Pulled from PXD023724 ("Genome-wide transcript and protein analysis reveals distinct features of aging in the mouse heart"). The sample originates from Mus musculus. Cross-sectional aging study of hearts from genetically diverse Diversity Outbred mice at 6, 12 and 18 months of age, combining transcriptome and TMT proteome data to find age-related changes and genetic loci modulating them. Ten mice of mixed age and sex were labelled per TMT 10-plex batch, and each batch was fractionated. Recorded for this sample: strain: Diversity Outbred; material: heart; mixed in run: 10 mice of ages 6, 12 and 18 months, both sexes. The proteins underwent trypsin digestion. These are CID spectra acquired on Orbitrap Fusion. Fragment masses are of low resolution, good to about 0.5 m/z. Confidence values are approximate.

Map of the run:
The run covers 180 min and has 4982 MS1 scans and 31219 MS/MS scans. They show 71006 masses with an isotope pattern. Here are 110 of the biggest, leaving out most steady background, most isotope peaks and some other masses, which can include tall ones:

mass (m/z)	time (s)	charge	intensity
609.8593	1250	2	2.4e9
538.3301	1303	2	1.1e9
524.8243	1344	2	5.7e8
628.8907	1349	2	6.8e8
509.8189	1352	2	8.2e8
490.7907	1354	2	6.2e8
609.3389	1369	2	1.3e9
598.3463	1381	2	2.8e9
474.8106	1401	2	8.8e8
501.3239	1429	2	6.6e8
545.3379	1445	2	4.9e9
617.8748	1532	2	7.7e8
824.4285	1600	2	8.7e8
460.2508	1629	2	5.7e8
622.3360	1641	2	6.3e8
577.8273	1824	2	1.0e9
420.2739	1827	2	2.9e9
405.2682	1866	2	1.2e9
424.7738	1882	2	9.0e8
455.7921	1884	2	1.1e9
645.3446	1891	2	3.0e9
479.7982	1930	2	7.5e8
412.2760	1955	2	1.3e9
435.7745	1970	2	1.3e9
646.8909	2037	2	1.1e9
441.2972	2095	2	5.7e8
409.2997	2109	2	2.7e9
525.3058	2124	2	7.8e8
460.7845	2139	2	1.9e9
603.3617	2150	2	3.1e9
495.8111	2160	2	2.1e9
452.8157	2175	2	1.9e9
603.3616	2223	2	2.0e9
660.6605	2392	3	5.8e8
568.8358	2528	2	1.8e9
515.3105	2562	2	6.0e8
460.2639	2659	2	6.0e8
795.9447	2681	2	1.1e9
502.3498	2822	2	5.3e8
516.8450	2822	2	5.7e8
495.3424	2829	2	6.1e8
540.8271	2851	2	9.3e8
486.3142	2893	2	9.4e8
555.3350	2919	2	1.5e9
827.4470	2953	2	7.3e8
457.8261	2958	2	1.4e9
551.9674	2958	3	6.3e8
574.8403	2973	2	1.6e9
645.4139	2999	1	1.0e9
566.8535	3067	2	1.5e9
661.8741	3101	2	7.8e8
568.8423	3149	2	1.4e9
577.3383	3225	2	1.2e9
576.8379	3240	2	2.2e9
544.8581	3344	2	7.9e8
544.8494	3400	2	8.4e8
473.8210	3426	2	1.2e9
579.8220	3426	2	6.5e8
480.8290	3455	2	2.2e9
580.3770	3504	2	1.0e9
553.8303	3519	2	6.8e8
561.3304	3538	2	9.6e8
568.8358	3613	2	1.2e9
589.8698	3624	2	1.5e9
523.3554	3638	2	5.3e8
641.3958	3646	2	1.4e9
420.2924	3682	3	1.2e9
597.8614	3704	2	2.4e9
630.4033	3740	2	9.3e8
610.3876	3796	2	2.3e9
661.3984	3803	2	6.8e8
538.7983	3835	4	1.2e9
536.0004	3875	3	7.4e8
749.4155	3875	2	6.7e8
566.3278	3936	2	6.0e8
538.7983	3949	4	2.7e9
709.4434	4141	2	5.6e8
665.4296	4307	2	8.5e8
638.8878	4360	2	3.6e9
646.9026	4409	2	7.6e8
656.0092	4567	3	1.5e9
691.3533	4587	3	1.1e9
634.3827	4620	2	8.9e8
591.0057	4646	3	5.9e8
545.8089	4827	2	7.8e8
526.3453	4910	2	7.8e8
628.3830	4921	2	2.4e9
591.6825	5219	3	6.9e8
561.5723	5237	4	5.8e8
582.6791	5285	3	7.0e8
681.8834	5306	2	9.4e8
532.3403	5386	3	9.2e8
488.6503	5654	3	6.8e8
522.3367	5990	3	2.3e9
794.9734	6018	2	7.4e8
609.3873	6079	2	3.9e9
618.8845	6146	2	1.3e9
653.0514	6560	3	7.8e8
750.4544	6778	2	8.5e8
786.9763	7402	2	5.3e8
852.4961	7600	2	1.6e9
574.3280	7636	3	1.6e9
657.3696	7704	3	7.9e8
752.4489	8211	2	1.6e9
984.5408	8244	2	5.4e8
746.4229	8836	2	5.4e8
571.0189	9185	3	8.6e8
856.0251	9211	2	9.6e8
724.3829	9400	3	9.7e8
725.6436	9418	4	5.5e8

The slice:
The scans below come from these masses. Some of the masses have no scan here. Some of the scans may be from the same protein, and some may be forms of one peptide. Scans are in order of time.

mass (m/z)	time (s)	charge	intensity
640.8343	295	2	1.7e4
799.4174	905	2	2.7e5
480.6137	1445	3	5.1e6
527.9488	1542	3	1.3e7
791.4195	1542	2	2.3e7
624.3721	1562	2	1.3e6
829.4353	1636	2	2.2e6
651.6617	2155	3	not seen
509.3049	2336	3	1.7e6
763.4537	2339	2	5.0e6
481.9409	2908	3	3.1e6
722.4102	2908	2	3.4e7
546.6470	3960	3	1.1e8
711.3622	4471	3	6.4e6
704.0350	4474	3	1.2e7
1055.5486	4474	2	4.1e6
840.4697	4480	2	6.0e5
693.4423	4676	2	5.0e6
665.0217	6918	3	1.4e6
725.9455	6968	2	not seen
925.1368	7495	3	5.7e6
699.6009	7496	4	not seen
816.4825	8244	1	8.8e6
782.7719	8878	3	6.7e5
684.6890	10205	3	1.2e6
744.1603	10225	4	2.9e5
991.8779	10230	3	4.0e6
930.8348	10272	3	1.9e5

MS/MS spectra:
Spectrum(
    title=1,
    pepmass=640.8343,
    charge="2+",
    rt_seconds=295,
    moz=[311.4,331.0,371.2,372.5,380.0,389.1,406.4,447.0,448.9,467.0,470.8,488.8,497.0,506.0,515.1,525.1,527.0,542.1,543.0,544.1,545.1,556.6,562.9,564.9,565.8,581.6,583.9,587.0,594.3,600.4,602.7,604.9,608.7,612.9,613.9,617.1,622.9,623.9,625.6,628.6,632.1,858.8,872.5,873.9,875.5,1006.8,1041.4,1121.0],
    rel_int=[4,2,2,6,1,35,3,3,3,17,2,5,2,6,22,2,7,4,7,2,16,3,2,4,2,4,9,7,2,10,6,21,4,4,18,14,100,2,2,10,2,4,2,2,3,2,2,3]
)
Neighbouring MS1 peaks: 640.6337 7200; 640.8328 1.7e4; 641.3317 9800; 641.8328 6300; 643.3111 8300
Putative IDs: no reliable match

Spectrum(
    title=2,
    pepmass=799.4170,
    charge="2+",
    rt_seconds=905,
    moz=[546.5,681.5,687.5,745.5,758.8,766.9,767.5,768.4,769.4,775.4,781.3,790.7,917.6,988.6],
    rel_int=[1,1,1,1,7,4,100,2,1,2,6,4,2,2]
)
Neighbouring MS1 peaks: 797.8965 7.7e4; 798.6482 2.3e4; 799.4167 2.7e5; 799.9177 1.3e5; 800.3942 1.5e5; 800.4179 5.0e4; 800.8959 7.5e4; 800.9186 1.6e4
Putative IDs:
1. (tmt)-ANNSATEAM(ox)SK(tmt) [highly likely, 90%]
Fragment annotation: 681.5 (y4), 687.5 (b5), 917.6 (b7), 988.6 (b8), 790.7 (precursor-H2O++)

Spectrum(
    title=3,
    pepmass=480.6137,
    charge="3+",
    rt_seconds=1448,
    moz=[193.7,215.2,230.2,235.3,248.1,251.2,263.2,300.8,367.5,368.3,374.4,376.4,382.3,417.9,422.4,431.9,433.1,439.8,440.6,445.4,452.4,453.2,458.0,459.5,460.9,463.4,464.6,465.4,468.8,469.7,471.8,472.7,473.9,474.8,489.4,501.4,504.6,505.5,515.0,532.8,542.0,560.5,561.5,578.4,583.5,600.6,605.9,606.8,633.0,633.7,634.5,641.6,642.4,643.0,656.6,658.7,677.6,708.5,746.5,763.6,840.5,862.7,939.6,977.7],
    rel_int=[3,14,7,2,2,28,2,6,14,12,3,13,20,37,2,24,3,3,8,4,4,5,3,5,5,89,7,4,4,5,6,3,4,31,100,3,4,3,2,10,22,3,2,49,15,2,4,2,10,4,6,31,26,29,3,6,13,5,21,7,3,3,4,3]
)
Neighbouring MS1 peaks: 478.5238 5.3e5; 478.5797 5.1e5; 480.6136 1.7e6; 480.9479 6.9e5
Putative IDs:
1. (tmt)-RDVYVDSK(tmt) [almost certain, 99%]
Fragment annotation: 376.4 (y1), 463.4 (y2), 578.4 (y3), 677.6 (y4), 840.5 (y5), 939.6 (y6), 193.7 (b1++), 501.4 (b2), 251.2 (b2++), 600.6 (b3), 300.8 (b3++), 763.6 (b4), 382.3 (b4++), 862.7 (b5), 431.9 (b5++), 977.7 (b6), 489.4 (b6++), 532.8 (b7++), 445.4 (y2-H2O), 560.5 (y3-H2O), 583.5 (b3-NH3), 746.5 (b4-NH3), 474.8 (precursor-H2O+++), 464.6 (y2 M+1)

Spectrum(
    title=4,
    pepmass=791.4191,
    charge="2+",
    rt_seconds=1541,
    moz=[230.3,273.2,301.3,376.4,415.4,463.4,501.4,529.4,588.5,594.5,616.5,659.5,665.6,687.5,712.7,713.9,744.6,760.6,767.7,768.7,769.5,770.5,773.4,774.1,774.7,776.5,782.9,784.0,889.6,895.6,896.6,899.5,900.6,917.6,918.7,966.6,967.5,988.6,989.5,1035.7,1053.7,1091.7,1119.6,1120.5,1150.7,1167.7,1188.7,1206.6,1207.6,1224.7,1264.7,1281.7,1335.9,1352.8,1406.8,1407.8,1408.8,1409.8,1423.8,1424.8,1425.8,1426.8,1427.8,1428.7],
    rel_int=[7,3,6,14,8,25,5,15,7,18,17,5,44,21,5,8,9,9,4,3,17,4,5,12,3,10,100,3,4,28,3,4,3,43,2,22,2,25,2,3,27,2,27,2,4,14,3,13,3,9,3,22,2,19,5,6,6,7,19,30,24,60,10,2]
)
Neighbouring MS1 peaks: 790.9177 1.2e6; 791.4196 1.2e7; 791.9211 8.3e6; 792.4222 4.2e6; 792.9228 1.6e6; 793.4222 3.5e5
Relative to scan 2, this peptide measures about 16.00 Da lighter. Recurring here: that scan's b5, b7 and b8. Shifted by that mass: scan 2's y4 to 665.6.
Putative IDs:
1. (tmt)-ANNSATEAMSK(tmt) [almost certain, 99%]
Fragment annotation: 376.4 (y1), 463.4 (y2), 594.5 (y3), 665.6 (y4), 895.6 (y6), 966.6 (y7), 1053.7 (y8), 1167.7 (y9), 1281.7 (y10), 301.3 (b1), 415.4 (b2), 529.4 (b3), 616.5 (b4), 687.5 (b5), 917.6 (b7), 988.6 (b8), 1119.6 (b9), 1206.6 (b10), 776.5 (y5-H2O), 1035.7 (y8-H2O), 1150.7 (y9-NH3), 1264.7 (y10-NH3), 899.5 (b7-H2O), 1188.7 (b10-H2O), 273.2 (a1), 501.4 (a3), 588.5 (a4), 659.5 (a5), 889.6 (a7), 1091.7 (a9), 896.6 (y6 M+1), 918.7 (b7 M+1), 967.5 (y7 M+1), 989.5 (b8 M+1), 1120.5 (b9 M+1), 1207.6 (b10 M+1)

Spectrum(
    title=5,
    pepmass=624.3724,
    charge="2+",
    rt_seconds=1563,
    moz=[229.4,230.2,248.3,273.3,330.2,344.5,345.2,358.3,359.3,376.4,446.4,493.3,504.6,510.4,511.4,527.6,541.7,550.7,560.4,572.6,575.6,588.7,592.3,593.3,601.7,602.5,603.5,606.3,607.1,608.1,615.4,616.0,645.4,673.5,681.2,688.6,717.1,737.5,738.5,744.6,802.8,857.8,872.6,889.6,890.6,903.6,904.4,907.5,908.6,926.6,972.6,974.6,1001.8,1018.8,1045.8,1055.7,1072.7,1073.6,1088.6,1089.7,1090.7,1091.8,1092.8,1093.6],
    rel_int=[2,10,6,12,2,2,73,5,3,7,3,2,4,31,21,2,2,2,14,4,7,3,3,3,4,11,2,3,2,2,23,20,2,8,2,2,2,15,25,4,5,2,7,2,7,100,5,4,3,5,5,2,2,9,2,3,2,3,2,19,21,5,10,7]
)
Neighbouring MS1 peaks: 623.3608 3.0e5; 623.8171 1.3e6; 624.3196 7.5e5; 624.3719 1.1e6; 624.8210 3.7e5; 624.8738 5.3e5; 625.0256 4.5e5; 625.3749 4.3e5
Putative IDs:
1. (tmt)-N(deam)TNIAQK(tmt) [almost certain, 98%]
Fragment annotation: 376.4 (y1), 504.6 (y2), 575.6 (y3), 688.6 (y4), 903.6 (y6), 345.2 (b1), 446.4 (b2), 560.4 (b3), 673.5 (b4), 744.6 (b5), 872.6 (b6), 358.3 (y1-H2O), 615.4 (precursor-H2O++)

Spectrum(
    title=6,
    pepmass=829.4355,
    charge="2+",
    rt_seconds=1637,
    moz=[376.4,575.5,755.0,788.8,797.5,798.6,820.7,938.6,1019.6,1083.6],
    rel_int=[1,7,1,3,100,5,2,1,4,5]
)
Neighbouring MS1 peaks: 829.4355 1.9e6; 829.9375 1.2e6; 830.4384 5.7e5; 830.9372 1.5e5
Putative IDs:
1. (tmt)-M(ox)QSQFTDAQK(tmt) [highly likely, 90%]
Fragment annotation: 376.4 (y1), 938.6 (y6), 1083.6 (b7), 820.7 (precursor-H2O++)

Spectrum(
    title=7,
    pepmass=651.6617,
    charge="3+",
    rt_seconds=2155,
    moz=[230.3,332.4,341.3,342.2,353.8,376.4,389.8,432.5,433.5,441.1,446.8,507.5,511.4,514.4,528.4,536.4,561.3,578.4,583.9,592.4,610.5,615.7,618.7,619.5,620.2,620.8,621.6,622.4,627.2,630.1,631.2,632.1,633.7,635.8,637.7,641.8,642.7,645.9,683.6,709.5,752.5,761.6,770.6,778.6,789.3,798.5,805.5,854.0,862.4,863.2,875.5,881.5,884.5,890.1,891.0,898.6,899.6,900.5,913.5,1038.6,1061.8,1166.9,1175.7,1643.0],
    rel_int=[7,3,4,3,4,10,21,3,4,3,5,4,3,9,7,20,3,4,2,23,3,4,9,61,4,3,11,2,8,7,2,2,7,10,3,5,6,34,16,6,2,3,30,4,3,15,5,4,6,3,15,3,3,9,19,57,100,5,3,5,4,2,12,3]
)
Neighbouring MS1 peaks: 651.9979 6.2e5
Putative IDs:
1. (tmt)-NYRDNYQSFC(cam)K(tmt) [almost certain, 99%]
Fragment annotation: 376.4 (y1), 536.4 (y2), 683.6 (y3), 770.6 (y4), 898.6 (y5), 1175.7 (y7), 805.5 (y10++), 507.5 (b2), 332.4 (b3++), 778.6 (b4), 389.8 (b4++), 446.8 (b5++), 528.4 (b6++), 592.4 (b7++), 635.8 (b8++), 709.5 (b9++), 752.5 (y4-H2O), 881.5 (y5-NH3), 875.5 (b5-NH3), 1038.6 (b6-NH3), 627.2 (b8-H2O++)

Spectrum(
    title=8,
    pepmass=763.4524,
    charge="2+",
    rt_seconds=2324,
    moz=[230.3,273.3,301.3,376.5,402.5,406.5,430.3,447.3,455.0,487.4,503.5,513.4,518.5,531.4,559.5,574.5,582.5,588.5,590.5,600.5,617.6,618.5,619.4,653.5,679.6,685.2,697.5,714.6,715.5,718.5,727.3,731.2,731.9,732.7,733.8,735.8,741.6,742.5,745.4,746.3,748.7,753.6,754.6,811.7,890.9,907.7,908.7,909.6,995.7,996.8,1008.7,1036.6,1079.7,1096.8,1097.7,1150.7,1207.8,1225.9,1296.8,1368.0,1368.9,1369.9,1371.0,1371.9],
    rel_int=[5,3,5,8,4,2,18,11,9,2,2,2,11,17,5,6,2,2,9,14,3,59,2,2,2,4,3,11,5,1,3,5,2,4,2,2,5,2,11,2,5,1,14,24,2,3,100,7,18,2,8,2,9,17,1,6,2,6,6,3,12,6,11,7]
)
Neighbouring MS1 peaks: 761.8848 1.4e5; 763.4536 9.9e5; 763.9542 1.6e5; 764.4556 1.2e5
Putative IDs:
1. (tmt)-AETSPPPVAAK(tmt) [almost certain, 99%]
Fragment annotation: 376.5 (y1), 447.3 (y2), 518.5 (y3), 617.6 (y4), 714.6 (y5), 811.7 (y6), 406.5 (y6++), 908.7 (y7), 455.0 (y7++), 995.7 (y8), 1096.8 (y9), 1225.9 (y10), 301.3 (b1), 430.3 (b2), 531.4 (b3), 618.5 (b4), 715.5 (b5), 909.6 (b7), 1008.7 (b8), 1079.7 (b9), 1150.7 (b10), 1207.8 (y10-H2O), 513.4 (b3-H2O), 273.3 (a1), 402.5 (a2), 503.5 (a3), 590.5 (a4), 600.5 (y4-NH3 or b4-H2O), 754.6 (precursor-H2O++), 619.4 (b4 M+1), 996.8 (y8 M+1), 1097.7 (y9 M+1)

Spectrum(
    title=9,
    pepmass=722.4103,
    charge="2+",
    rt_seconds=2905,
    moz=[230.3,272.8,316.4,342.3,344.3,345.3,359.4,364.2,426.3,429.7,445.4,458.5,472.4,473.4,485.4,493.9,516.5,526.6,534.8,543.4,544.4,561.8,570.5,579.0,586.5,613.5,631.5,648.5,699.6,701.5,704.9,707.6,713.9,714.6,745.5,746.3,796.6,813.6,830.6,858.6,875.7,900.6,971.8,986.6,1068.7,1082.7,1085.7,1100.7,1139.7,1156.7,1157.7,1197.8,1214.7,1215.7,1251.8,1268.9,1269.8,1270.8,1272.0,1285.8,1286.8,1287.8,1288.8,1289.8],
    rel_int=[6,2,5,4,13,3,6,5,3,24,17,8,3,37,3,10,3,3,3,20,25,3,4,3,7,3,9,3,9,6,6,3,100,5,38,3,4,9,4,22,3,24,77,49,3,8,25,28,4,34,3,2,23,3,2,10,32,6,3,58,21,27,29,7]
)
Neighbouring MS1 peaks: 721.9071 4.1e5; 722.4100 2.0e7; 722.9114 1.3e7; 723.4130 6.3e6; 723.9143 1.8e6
Putative IDs:
1. (tmt)-NEASNLQVAIR [almost certain, 99%]
Fragment annotation: 359.4 (y3), 458.5 (y4), 586.5 (y5), 699.6 (y6), 813.6 (y7), 900.6 (y8), 971.8 (y9), 1100.7 (y10), 344.3 (b1), 473.4 (b2), 544.4 (b3), 631.5 (b4), 745.5 (b5), 858.6 (b6), 986.6 (b7), 1085.7 (b8), 1156.7 (b9), 1269.8 (b10), 342.3 (y3-NH3), 796.6 (y7-NH3), 1082.7 (y10-H2O), 613.5 (b4-H2O), 1068.7 (b8-NH3), 1139.7 (b9-NH3), 1251.8 (b10-H2O), 316.4 (a1), 445.4 (a2), 516.5 (a3), 830.6 (a6), 713.9 (precursor-H2O++), 746.3 (b5 M+1), 1157.7 (b9 M+1), 1270.8 (b10 M+1)

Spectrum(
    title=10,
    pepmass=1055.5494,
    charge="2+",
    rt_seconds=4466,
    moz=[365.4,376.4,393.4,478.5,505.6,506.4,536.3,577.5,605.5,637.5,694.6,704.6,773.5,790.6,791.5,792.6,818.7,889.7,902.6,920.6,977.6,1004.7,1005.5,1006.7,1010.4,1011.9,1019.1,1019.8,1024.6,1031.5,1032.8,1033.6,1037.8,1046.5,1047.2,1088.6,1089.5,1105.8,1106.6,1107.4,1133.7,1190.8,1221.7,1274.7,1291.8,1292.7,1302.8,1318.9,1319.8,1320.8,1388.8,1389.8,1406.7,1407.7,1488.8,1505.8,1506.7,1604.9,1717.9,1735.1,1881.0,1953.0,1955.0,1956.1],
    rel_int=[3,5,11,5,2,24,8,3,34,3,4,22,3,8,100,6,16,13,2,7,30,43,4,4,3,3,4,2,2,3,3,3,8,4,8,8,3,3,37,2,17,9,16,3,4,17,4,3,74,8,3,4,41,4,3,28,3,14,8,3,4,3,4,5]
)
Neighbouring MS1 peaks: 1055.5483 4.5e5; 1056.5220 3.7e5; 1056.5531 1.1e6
Putative IDs:
1. (tmt)-YLVVNADEGEPGTC(cam)K(tmt) [almost certain, 99%]
Fragment annotation: 376.4 (y1), 536.3 (y2), 637.5 (y3), 694.6 (y4), 791.5 (y5), 920.6 (y6), 977.6 (y7), 1106.6 (y8), 1221.7 (y9), 1292.7 (y10), 1406.7 (y11), 1505.8 (y12), 1604.9 (y13), 1717.9 (y14), 393.4 (b1), 506.4 (b2), 605.5 (b3), 704.6 (b4), 818.7 (b5), 889.7 (b6), 1004.7 (b7), 1133.7 (b8), 1190.8 (b9), 1319.8 (b10), 773.5 (y5-H2O), 902.6 (y6-H2O), 1088.6 (y8-H2O), 1274.7 (y10-H2O), 1389.8 (y11-NH3), 1488.8 (y12-NH3), 1302.8 (b10-NH3), 365.4 (a1), 478.5 (a2), 577.5 (a3), 790.6 (a5), 1105.8 (a8), 1291.8 (a10), 792.6 (y5 M+1), 1107.4 (y8 M+1), 1320.8 (b10 M+1), 1407.7 (y11 M+1), 1506.7 (y12 M+1)

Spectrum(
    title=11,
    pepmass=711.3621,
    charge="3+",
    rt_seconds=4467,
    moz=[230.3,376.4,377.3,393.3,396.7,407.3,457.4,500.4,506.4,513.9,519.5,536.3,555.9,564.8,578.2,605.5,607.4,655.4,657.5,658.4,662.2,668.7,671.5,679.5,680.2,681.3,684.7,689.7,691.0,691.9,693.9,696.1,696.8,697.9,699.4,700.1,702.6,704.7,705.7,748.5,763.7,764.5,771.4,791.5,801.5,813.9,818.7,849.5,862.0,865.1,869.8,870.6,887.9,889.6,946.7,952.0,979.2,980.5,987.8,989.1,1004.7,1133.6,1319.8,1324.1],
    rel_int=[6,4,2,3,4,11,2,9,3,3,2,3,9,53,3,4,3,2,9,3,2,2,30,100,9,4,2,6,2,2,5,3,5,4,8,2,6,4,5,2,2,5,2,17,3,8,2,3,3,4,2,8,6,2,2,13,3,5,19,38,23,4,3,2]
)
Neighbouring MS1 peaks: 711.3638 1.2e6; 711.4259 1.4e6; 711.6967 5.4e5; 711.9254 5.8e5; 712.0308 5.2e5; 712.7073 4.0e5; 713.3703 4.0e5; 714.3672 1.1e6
Compared with scan 10, this peptide measures about 21.98 Da heavier. Shared peaks include that scan's b2, b3, b6, b7, b8, y1, y2 and y5.
Putative IDs:
1. (tmt)-YLVVNADEGEPGTC(cam)K(tmt) plus a sodium ion in place of a proton (+21.982 Da), site not determined [highly likely, 90%]
Fragment annotation: 376.4 (y1), 536.3 (y2), 791.5 (y5), 500.4 (y7++), 564.8 (y8++), 657.5 (y10++), 764.5 (y12++), 813.9 (y13++), 393.3 (b1), 506.4 (b2), 605.5 (b3), 889.6 (b6), 1004.7 (b7), 1133.6 (b8), 671.5 (b10++), 748.5 (b12++), 555.9 (y8-H2O++), 801.5 (b5-NH3)

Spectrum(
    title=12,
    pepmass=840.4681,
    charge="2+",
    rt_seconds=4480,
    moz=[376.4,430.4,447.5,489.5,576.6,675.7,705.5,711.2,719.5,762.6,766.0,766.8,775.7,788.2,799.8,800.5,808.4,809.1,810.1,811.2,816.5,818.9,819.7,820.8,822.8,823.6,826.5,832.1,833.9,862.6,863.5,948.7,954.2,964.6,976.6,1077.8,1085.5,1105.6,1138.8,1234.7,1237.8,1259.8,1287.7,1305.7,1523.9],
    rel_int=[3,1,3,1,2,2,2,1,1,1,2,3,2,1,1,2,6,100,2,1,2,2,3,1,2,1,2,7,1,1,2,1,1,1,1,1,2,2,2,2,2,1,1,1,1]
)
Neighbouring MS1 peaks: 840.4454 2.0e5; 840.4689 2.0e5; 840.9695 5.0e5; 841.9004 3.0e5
Putative IDs:
1. (tmt)-QM(ox)VEEIESLK(tmt) [highly likely, 90%]
Fragment annotation: 376.4 (y1)

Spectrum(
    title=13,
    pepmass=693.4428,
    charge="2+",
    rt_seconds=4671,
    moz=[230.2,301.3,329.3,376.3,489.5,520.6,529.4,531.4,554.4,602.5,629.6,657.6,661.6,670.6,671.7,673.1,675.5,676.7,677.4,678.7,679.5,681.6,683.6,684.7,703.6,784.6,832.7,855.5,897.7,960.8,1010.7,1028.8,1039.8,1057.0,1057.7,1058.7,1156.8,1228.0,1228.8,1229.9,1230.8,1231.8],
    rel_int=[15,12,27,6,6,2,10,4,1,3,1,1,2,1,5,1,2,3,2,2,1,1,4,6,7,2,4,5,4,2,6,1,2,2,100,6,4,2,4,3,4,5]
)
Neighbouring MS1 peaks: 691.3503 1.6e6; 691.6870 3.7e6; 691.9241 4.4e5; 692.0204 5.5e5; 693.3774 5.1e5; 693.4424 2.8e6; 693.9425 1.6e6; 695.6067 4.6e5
Putative IDs:
1. (tmt)-VPQETLLK(tmt) [almost certain, 99%]
Fragment annotation: 376.3 (y1), 489.5 (y2), 602.5 (y3), 703.6 (y4), 832.7 (y5), 1057.7 (y7), 529.4 (y7++), 329.3 (b1), 554.4 (b3), 683.6 (b4), 784.6 (b5), 897.7 (b6), 1010.7 (b7), 301.3 (a1), 684.7 (precursor-H2O++), 1058.7 (y7 M+1)

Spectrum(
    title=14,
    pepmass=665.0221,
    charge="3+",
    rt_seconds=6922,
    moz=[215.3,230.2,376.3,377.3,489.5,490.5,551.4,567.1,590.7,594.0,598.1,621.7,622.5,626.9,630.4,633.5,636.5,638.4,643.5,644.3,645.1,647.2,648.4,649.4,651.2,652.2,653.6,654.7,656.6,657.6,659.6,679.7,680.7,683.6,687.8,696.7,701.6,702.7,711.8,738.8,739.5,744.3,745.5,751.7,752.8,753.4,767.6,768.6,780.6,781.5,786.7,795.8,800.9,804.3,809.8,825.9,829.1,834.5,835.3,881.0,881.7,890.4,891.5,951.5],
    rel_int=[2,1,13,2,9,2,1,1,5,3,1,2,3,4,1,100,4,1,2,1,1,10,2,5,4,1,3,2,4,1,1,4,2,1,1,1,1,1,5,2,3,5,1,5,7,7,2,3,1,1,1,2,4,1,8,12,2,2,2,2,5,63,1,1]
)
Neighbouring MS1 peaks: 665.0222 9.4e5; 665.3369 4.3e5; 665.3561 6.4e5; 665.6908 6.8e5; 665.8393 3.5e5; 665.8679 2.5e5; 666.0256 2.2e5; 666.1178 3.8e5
Putative IDs:
1. TIEDLELHYQDFIK(tmt) [almost certain, 99%]
Fragment annotation: 376.3 (y1), 489.5 (y2), 636.5 (y3), 751.7 (y4), 590.7 (y7++), 647.2 (y8++), 711.8 (y9++), 825.9 (y11++), 890.4 (y12++), 809.8 (b13++), 377.3 (y1 M+1), 490.5 (y2 M+1)

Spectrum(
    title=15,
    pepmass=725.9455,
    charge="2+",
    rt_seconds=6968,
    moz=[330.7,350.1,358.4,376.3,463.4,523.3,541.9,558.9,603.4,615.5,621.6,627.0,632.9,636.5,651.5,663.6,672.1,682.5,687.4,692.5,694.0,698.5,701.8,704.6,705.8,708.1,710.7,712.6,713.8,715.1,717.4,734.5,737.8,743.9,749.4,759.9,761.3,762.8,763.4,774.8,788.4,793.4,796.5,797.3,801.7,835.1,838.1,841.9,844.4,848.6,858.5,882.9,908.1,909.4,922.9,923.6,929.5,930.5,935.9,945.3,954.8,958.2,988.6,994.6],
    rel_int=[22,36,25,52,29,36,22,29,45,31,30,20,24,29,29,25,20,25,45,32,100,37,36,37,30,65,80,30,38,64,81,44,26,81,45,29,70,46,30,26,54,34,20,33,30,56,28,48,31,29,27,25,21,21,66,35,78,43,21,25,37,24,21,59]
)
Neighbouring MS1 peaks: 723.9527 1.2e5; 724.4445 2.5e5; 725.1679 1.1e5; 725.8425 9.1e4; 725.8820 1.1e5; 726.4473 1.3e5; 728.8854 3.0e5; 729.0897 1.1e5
Putative IDs:
1. (tmt)-QVFLATWK(tmt) [about even, 50%]
2. other [about even, 50%]
Fragment annotation: 376.3 (y1), 734.5 (y4), 994.6 (y6), 788.4 (b5)

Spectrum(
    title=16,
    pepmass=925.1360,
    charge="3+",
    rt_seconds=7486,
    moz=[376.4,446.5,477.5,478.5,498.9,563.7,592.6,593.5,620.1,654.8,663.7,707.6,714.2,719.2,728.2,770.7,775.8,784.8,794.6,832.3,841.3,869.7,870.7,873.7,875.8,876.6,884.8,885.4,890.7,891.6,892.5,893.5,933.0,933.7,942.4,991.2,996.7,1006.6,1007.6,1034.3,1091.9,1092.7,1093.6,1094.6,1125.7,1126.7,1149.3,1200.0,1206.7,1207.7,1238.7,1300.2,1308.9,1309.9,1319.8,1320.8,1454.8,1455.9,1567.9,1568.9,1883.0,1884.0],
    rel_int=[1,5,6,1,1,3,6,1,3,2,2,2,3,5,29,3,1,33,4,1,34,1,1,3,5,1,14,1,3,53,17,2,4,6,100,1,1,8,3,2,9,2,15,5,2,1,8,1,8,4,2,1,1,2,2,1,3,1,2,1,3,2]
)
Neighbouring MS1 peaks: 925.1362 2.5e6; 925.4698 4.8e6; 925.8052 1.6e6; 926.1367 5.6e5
Putative IDs:
1. (tmt)-RGYFNEELSEILSDPSDDTK(tmt) [almost certain, 99%]
Fragment annotation: 376.4 (y1), 477.5 (y2), 592.6 (y3), 707.6 (y4), 794.6 (y5), 891.6 (y6), 446.5 (y6++), 1006.6 (y7), 1093.6 (y8), 1206.7 (y9), 1319.8 (y10), 1125.7 (b7), 1238.7 (b8), 620.1 (b8++), 663.7 (b9++), 1454.8 (b10), 728.2 (b10++), 1567.9 (b11), 784.8 (b11++), 841.3 (b12++), 884.8 (b13++), 1883.0 (b14), 942.4 (b14++), 1091.9 (b17++), 1149.3 (b18++), 873.7 (y6-H2O), 719.2 (b10-H2O++), 875.8 (b13-H2O++), 933.0 (b14-H2O++), 478.5 (y2 M+1), 593.5 (y3 M+1), 892.5 (y6 M+1), 1007.6 (y7 M+1), 1094.6 (y8 M+1), 1126.7 (b7 M+1), 1207.7 (y9 M+1), 1320.8 (y10 M+1), 1455.9 (b10 M+1), 1568.9 (b11 M+1), 1884.0 (b14 M+1)

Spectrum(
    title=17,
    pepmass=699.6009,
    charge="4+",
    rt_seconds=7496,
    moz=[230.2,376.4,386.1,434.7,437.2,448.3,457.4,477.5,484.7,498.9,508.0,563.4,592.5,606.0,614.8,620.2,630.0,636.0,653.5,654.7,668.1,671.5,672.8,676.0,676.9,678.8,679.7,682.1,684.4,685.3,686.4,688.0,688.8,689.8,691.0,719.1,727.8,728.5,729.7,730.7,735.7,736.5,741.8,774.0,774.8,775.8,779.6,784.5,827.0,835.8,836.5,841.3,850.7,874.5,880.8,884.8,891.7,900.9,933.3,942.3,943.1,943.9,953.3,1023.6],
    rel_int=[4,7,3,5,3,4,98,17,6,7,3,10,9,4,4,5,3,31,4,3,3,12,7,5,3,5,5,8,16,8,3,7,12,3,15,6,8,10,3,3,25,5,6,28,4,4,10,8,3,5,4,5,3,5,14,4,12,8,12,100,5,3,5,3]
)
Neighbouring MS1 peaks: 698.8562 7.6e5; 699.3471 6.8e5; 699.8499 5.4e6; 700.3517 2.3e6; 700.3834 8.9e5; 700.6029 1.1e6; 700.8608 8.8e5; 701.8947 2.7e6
Relative to scan 16, the neutral mass is about 21.99 Da heavier. The peaks in common include scan 16's b10++, b11++, b14++ and y2. Moved by the same mass, divided by the ion's charge: scan 16's y6++ to 457.4.
Putative IDs:
1. (tmt)-RGYFNEELSEILSDPSDDTK(tmt) and a sodium ion in place of a proton (+21.982 Da), position not fixed by the fragments [highly likely, 90%]
Fragment annotation: 477.5 (y2), 457.4 (y6++), 671.5 (y10++), 735.7 (y11++), 779.6 (y12++), 563.4 (b7++), 727.8 (b10++), 784.5 (b11++), 942.3 (b14++), 891.7 (y14-H2O++), 933.3 (b14-H2O++ or b14-NH3++)

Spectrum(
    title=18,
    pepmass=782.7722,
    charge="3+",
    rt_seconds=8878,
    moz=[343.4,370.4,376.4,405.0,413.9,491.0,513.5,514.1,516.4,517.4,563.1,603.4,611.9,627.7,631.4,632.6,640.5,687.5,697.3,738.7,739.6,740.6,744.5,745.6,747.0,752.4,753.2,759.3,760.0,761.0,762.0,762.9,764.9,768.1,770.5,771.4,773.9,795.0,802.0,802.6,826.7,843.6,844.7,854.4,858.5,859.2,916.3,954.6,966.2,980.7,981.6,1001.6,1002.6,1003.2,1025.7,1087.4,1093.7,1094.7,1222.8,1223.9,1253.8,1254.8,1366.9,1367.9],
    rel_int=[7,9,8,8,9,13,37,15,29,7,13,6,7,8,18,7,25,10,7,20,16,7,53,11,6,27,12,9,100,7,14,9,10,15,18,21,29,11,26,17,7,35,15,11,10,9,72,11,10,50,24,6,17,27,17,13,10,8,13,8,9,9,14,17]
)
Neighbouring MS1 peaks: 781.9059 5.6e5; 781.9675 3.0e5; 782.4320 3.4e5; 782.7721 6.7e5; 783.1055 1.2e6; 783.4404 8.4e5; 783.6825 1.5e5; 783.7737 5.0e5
Putative IDs:
1. (tmt)-LPAEVSQAVELHVLDVAGNR [almost certain, 99%]
Fragment annotation: 516.4 (y5), 631.4 (y6), 744.5 (y7), 843.6 (y8), 980.7 (y9), 491.0 (y9++), 1093.7 (y10), 1222.8 (y11), 611.9 (y11++), 697.3 (y13++), 854.4 (y16++), 1002.6 (y19++), 343.4 (b1), 640.5 (b4), 826.7 (b6), 954.6 (b7), 1025.7 (b8), 513.5 (b8++), 1253.8 (b10), 627.7 (b10++), 1366.9 (b11), 802.0 (b13++), 858.5 (b14++), 916.3 (b15++), 517.4 (y5 M+1), 632.6 (y6 M+1), 745.6 (y7 M+1), 844.7 (y8 M+1), 981.6 (y9 M+1), 1094.7 (y10 M+1), 1223.9 (y11 M+1), 1254.8 (b10 M+1)

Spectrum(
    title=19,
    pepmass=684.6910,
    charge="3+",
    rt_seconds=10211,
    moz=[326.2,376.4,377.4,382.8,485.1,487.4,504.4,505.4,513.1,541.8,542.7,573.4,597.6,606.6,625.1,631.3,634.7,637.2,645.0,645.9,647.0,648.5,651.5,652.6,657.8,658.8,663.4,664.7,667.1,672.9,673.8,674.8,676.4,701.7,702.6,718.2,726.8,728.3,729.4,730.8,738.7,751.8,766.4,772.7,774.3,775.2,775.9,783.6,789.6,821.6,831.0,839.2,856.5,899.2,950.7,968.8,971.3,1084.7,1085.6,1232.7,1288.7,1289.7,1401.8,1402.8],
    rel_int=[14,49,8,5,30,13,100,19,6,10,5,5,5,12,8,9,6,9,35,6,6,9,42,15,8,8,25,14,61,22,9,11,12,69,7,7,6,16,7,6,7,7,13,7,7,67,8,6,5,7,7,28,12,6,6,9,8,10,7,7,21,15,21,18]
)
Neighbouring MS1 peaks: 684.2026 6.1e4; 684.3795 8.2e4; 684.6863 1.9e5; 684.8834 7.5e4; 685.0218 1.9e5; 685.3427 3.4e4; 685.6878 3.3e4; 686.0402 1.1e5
Putative IDs:
1. YC(cam)YLQNEIFGLFQK(tmt) [highly likely, 90%]
Fragment annotation: 376.4 (y1), 504.4 (y2), 651.5 (y3), 326.2 (y3++), 382.8 (y4++), 821.6 (y5), 968.8 (y6), 485.1 (y6++), 541.8 (y7++), 663.4 (y9++), 783.6 (y11++), 1084.7 (b8), 1288.7 (b10), 645.0 (b10++), 1401.8 (b11), 701.7 (b11++), 775.2 (b12++), 839.2 (b13++), 487.4 (y2-NH3), 950.7 (y6-H2O), 377.4 (y1 M+1), 505.4 (y2 M+1), 652.6 (y3 M+1), 1085.6 (b8 M+1), 1289.7 (b10 M+1), 1402.8 (b11 M+1)

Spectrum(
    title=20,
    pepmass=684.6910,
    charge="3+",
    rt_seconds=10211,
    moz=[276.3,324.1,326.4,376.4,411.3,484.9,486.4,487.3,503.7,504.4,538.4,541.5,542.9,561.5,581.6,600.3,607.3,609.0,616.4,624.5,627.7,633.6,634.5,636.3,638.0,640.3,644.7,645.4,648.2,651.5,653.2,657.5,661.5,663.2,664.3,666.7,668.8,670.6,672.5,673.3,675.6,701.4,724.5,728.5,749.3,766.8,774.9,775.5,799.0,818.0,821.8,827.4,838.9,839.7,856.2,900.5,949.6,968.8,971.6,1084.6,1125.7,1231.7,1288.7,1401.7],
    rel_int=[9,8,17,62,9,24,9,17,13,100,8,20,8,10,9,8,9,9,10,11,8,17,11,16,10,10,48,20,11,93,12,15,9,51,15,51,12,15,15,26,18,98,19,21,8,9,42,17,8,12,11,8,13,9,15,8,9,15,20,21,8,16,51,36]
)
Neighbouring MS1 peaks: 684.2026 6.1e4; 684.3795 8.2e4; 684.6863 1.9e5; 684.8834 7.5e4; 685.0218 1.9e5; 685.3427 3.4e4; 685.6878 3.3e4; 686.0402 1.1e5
The same precursor as scan 19 and at about the same time. Recurring here: scan 19's b12++, y1, y2, y3, y3++, y6++, y7++ and y9++.
Putative IDs:
1. YC(cam)YLQNEIFGLFQK(tmt) [highly likely, 90%]
Fragment annotation: 376.4 (y1), 504.4 (y2), 651.5 (y3), 326.4 (y3++), 484.9 (y6++), 541.5 (y7++), 663.2 (y9++), 324.1 (b2), 487.3 (b3), 600.3 (b4), 728.5 (b5), 971.6 (b7), 1084.6 (b8), 542.9 (b8++), 1231.7 (b9), 616.4 (b9++), 1288.7 (b10), 644.7 (b10++), 1401.7 (b11), 701.4 (b11++), 774.9 (b12++), 607.3 (b9-H2O++), 486.4 (b7++ or y2-H2O)

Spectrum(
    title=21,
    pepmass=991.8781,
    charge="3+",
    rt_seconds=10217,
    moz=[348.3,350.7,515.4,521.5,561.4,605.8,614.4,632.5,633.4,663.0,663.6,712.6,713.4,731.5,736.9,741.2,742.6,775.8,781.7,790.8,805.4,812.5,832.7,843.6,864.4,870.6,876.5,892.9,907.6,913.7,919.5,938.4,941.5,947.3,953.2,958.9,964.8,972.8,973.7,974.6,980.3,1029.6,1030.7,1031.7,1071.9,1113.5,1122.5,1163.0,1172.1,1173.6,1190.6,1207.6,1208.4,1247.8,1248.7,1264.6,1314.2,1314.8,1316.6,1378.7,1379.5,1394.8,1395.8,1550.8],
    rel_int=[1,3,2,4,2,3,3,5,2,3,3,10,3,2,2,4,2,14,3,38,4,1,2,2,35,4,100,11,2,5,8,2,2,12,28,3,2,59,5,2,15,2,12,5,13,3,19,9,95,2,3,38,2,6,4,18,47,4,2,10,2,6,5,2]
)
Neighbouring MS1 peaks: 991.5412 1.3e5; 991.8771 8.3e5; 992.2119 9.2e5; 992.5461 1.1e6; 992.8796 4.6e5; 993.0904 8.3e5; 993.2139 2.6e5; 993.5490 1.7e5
Putative IDs:
1. (tmt)-LK(tmt)PPFPADVGVFGC(cam)PTTVANVETV [almost certain, 99%]
Fragment annotation: 348.3 (y3), 561.4 (y5), 632.5 (y6), 731.5 (y7), 832.7 (y8), 1030.7 (y10), 1190.6 (y11), 1247.8 (y12), 1394.8 (y13), 1550.8 (y15), 521.5 (b5++), 663.0 (b8++), 712.6 (b9++), 741.2 (b10++), 790.8 (b11++), 864.4 (b12++), 892.9 (b13++), 972.8 (b14++), 1071.9 (b16++), 1122.5 (b17++), 1172.1 (b18++), 1207.6 (b19++), 1264.6 (b20++), 1314.2 (b21++), 1378.7 (b22++), 614.4 (y6-H2O), 1113.5 (b17-H2O++), 1163.0 (b18-H2O++), 633.4 (y6 M+1), 1031.7 (y10 M+1), 1248.7 (y12 M+1), 1395.8 (y13 M+1)

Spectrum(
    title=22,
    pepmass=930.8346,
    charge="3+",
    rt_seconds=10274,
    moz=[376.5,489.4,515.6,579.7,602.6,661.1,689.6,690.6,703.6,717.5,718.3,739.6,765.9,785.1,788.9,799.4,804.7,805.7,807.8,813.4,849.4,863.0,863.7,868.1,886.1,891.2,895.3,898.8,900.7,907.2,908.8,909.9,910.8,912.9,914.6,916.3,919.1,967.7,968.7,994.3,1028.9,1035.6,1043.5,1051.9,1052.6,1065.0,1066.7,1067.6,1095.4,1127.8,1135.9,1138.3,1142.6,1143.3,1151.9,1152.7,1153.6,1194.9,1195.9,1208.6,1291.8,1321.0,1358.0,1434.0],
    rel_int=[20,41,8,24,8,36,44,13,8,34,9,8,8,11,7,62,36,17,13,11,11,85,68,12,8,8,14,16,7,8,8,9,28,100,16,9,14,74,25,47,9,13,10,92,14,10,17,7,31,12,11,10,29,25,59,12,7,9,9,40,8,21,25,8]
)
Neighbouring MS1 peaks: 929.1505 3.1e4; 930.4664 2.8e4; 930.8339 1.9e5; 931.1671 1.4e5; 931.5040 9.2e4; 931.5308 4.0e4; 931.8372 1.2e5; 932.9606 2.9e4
Putative IDs:
1. (tmt)-C(cam)RAPEVSQYIYQVYDSILK(tmt) [almost certain, 99%]
Fragment annotation: 376.5 (y1), 489.4 (y2), 602.6 (y3), 689.6 (y4), 804.7 (y5), 967.7 (y6), 1066.7 (y7), 1194.9 (y8), 1358.0 (y9), 515.6 (b7++), 579.7 (b8++), 1321.0 (b9), 661.1 (b9++), 1434.0 (b10), 717.5 (b10++), 799.4 (b11++), 863.0 (b12++), 912.9 (b13++), 994.3 (b14++), 1051.9 (b15++), 1095.4 (b16++), 1151.9 (b17++), 916.3 (y13-H2O++), 914.6 (a6), 690.6 (y4 M+1), 805.7 (y5 M+1), 968.7 (y6 M+1), 1067.6 (y7 M+1)

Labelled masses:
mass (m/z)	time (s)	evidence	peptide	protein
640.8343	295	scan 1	unknown	-
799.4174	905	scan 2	(tmt)-ANNSATEAM(ox)SK(tmt)	Dsp
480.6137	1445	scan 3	(tmt)-RDVYVDSK(tmt)	Ndufaf4
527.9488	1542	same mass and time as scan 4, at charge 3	(tmt)-ANNSATEAMSK(tmt)	Dsp
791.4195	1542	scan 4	(tmt)-ANNSATEAMSK(tmt)	Dsp
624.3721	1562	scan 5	(tmt)-N(deam)TNIAQK(tmt)	Dsp
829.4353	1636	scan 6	(tmt)-M(ox)QSQFTDAQK(tmt)	Dsp
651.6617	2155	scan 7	(tmt)-NYRDNYQSFC(cam)K(tmt)	Dsp
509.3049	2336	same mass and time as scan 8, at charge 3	(tmt)-AETSPPPVAAK(tmt)	Cobll1
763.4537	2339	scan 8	(tmt)-AETSPPPVAAK(tmt)	Cobll1
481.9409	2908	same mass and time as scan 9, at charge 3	(tmt)-NEASNLQVAIR	Ndufv1
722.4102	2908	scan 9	(tmt)-NEASNLQVAIR	Ndufv1
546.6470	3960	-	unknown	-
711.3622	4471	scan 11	(tmt)-YLVVNADEGEPGTC(cam)K(tmt) plus a sodium ion in place of a proton (+21.982 Da), site not determined	Ndufv1
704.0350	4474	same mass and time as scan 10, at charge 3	(tmt)-YLVVNADEGEPGTC(cam)K(tmt)	Ndufv1
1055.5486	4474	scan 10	(tmt)-YLVVNADEGEPGTC(cam)K(tmt)	Ndufv1
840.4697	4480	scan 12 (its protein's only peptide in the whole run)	(tmt)-QM(ox)VEEIESLK(tmt)	Myzap (rests on one peptide)
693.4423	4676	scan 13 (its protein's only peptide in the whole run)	(tmt)-VPQETLLK(tmt)	Sephs2 (rests on one peptide)
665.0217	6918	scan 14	TIEDLELHYQDFIK(tmt)	Dsp
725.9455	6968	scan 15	(tmt)-QVFLATWK(tmt) (only a guess)	Ap2b1, if the peptide is right
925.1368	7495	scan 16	(tmt)-RGYFNEELSEILSDPSDDTK(tmt)	Dsp
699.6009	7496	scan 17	(tmt)-RGYFNEELSEILSDPSDDTK(tmt) plus a sodium ion in place of a proton (+21.982 Da), site not determined	Dsp
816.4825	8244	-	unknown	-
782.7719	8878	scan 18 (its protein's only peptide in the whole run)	(tmt)-LPAEVSQAVELHVLDVAGNR	Lrrc1 (rests on one peptide)
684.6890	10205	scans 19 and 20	YC(cam)YLQNEIFGLFQK(tmt)	Dsp
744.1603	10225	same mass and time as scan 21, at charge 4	(tmt)-LK(tmt)PPFPADVGVFGC(cam)PTTVANVETV	Ndufv1
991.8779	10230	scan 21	(tmt)-LK(tmt)PPFPADVGVFGC(cam)PTTVANVETV	Ndufv1
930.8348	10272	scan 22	(tmt)-C(cam)RAPEVSQYIYQVYDSILK(tmt)	Ap2b1

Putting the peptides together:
- Scans 2, 4, 5, 6, 7, 14, 16, 17, 19 and 20: 7 peptides of Desmoplakin (Dsp, E9Q557). These scans cover residues 314-320, 591-604, 620-629, 751-764, 902-912, 1529-1539 and 2406-2425 of its 2883 residues.
- Scans 9, 10, 11 and 21: 3 peptides of NADH dehydrogenase [ubiquinone] flavoprotein 1, mitochondrial (Ndufv1, Q91YT0). These scans cover residues 112-126, 164-174 and 225-248 of its 464 residues.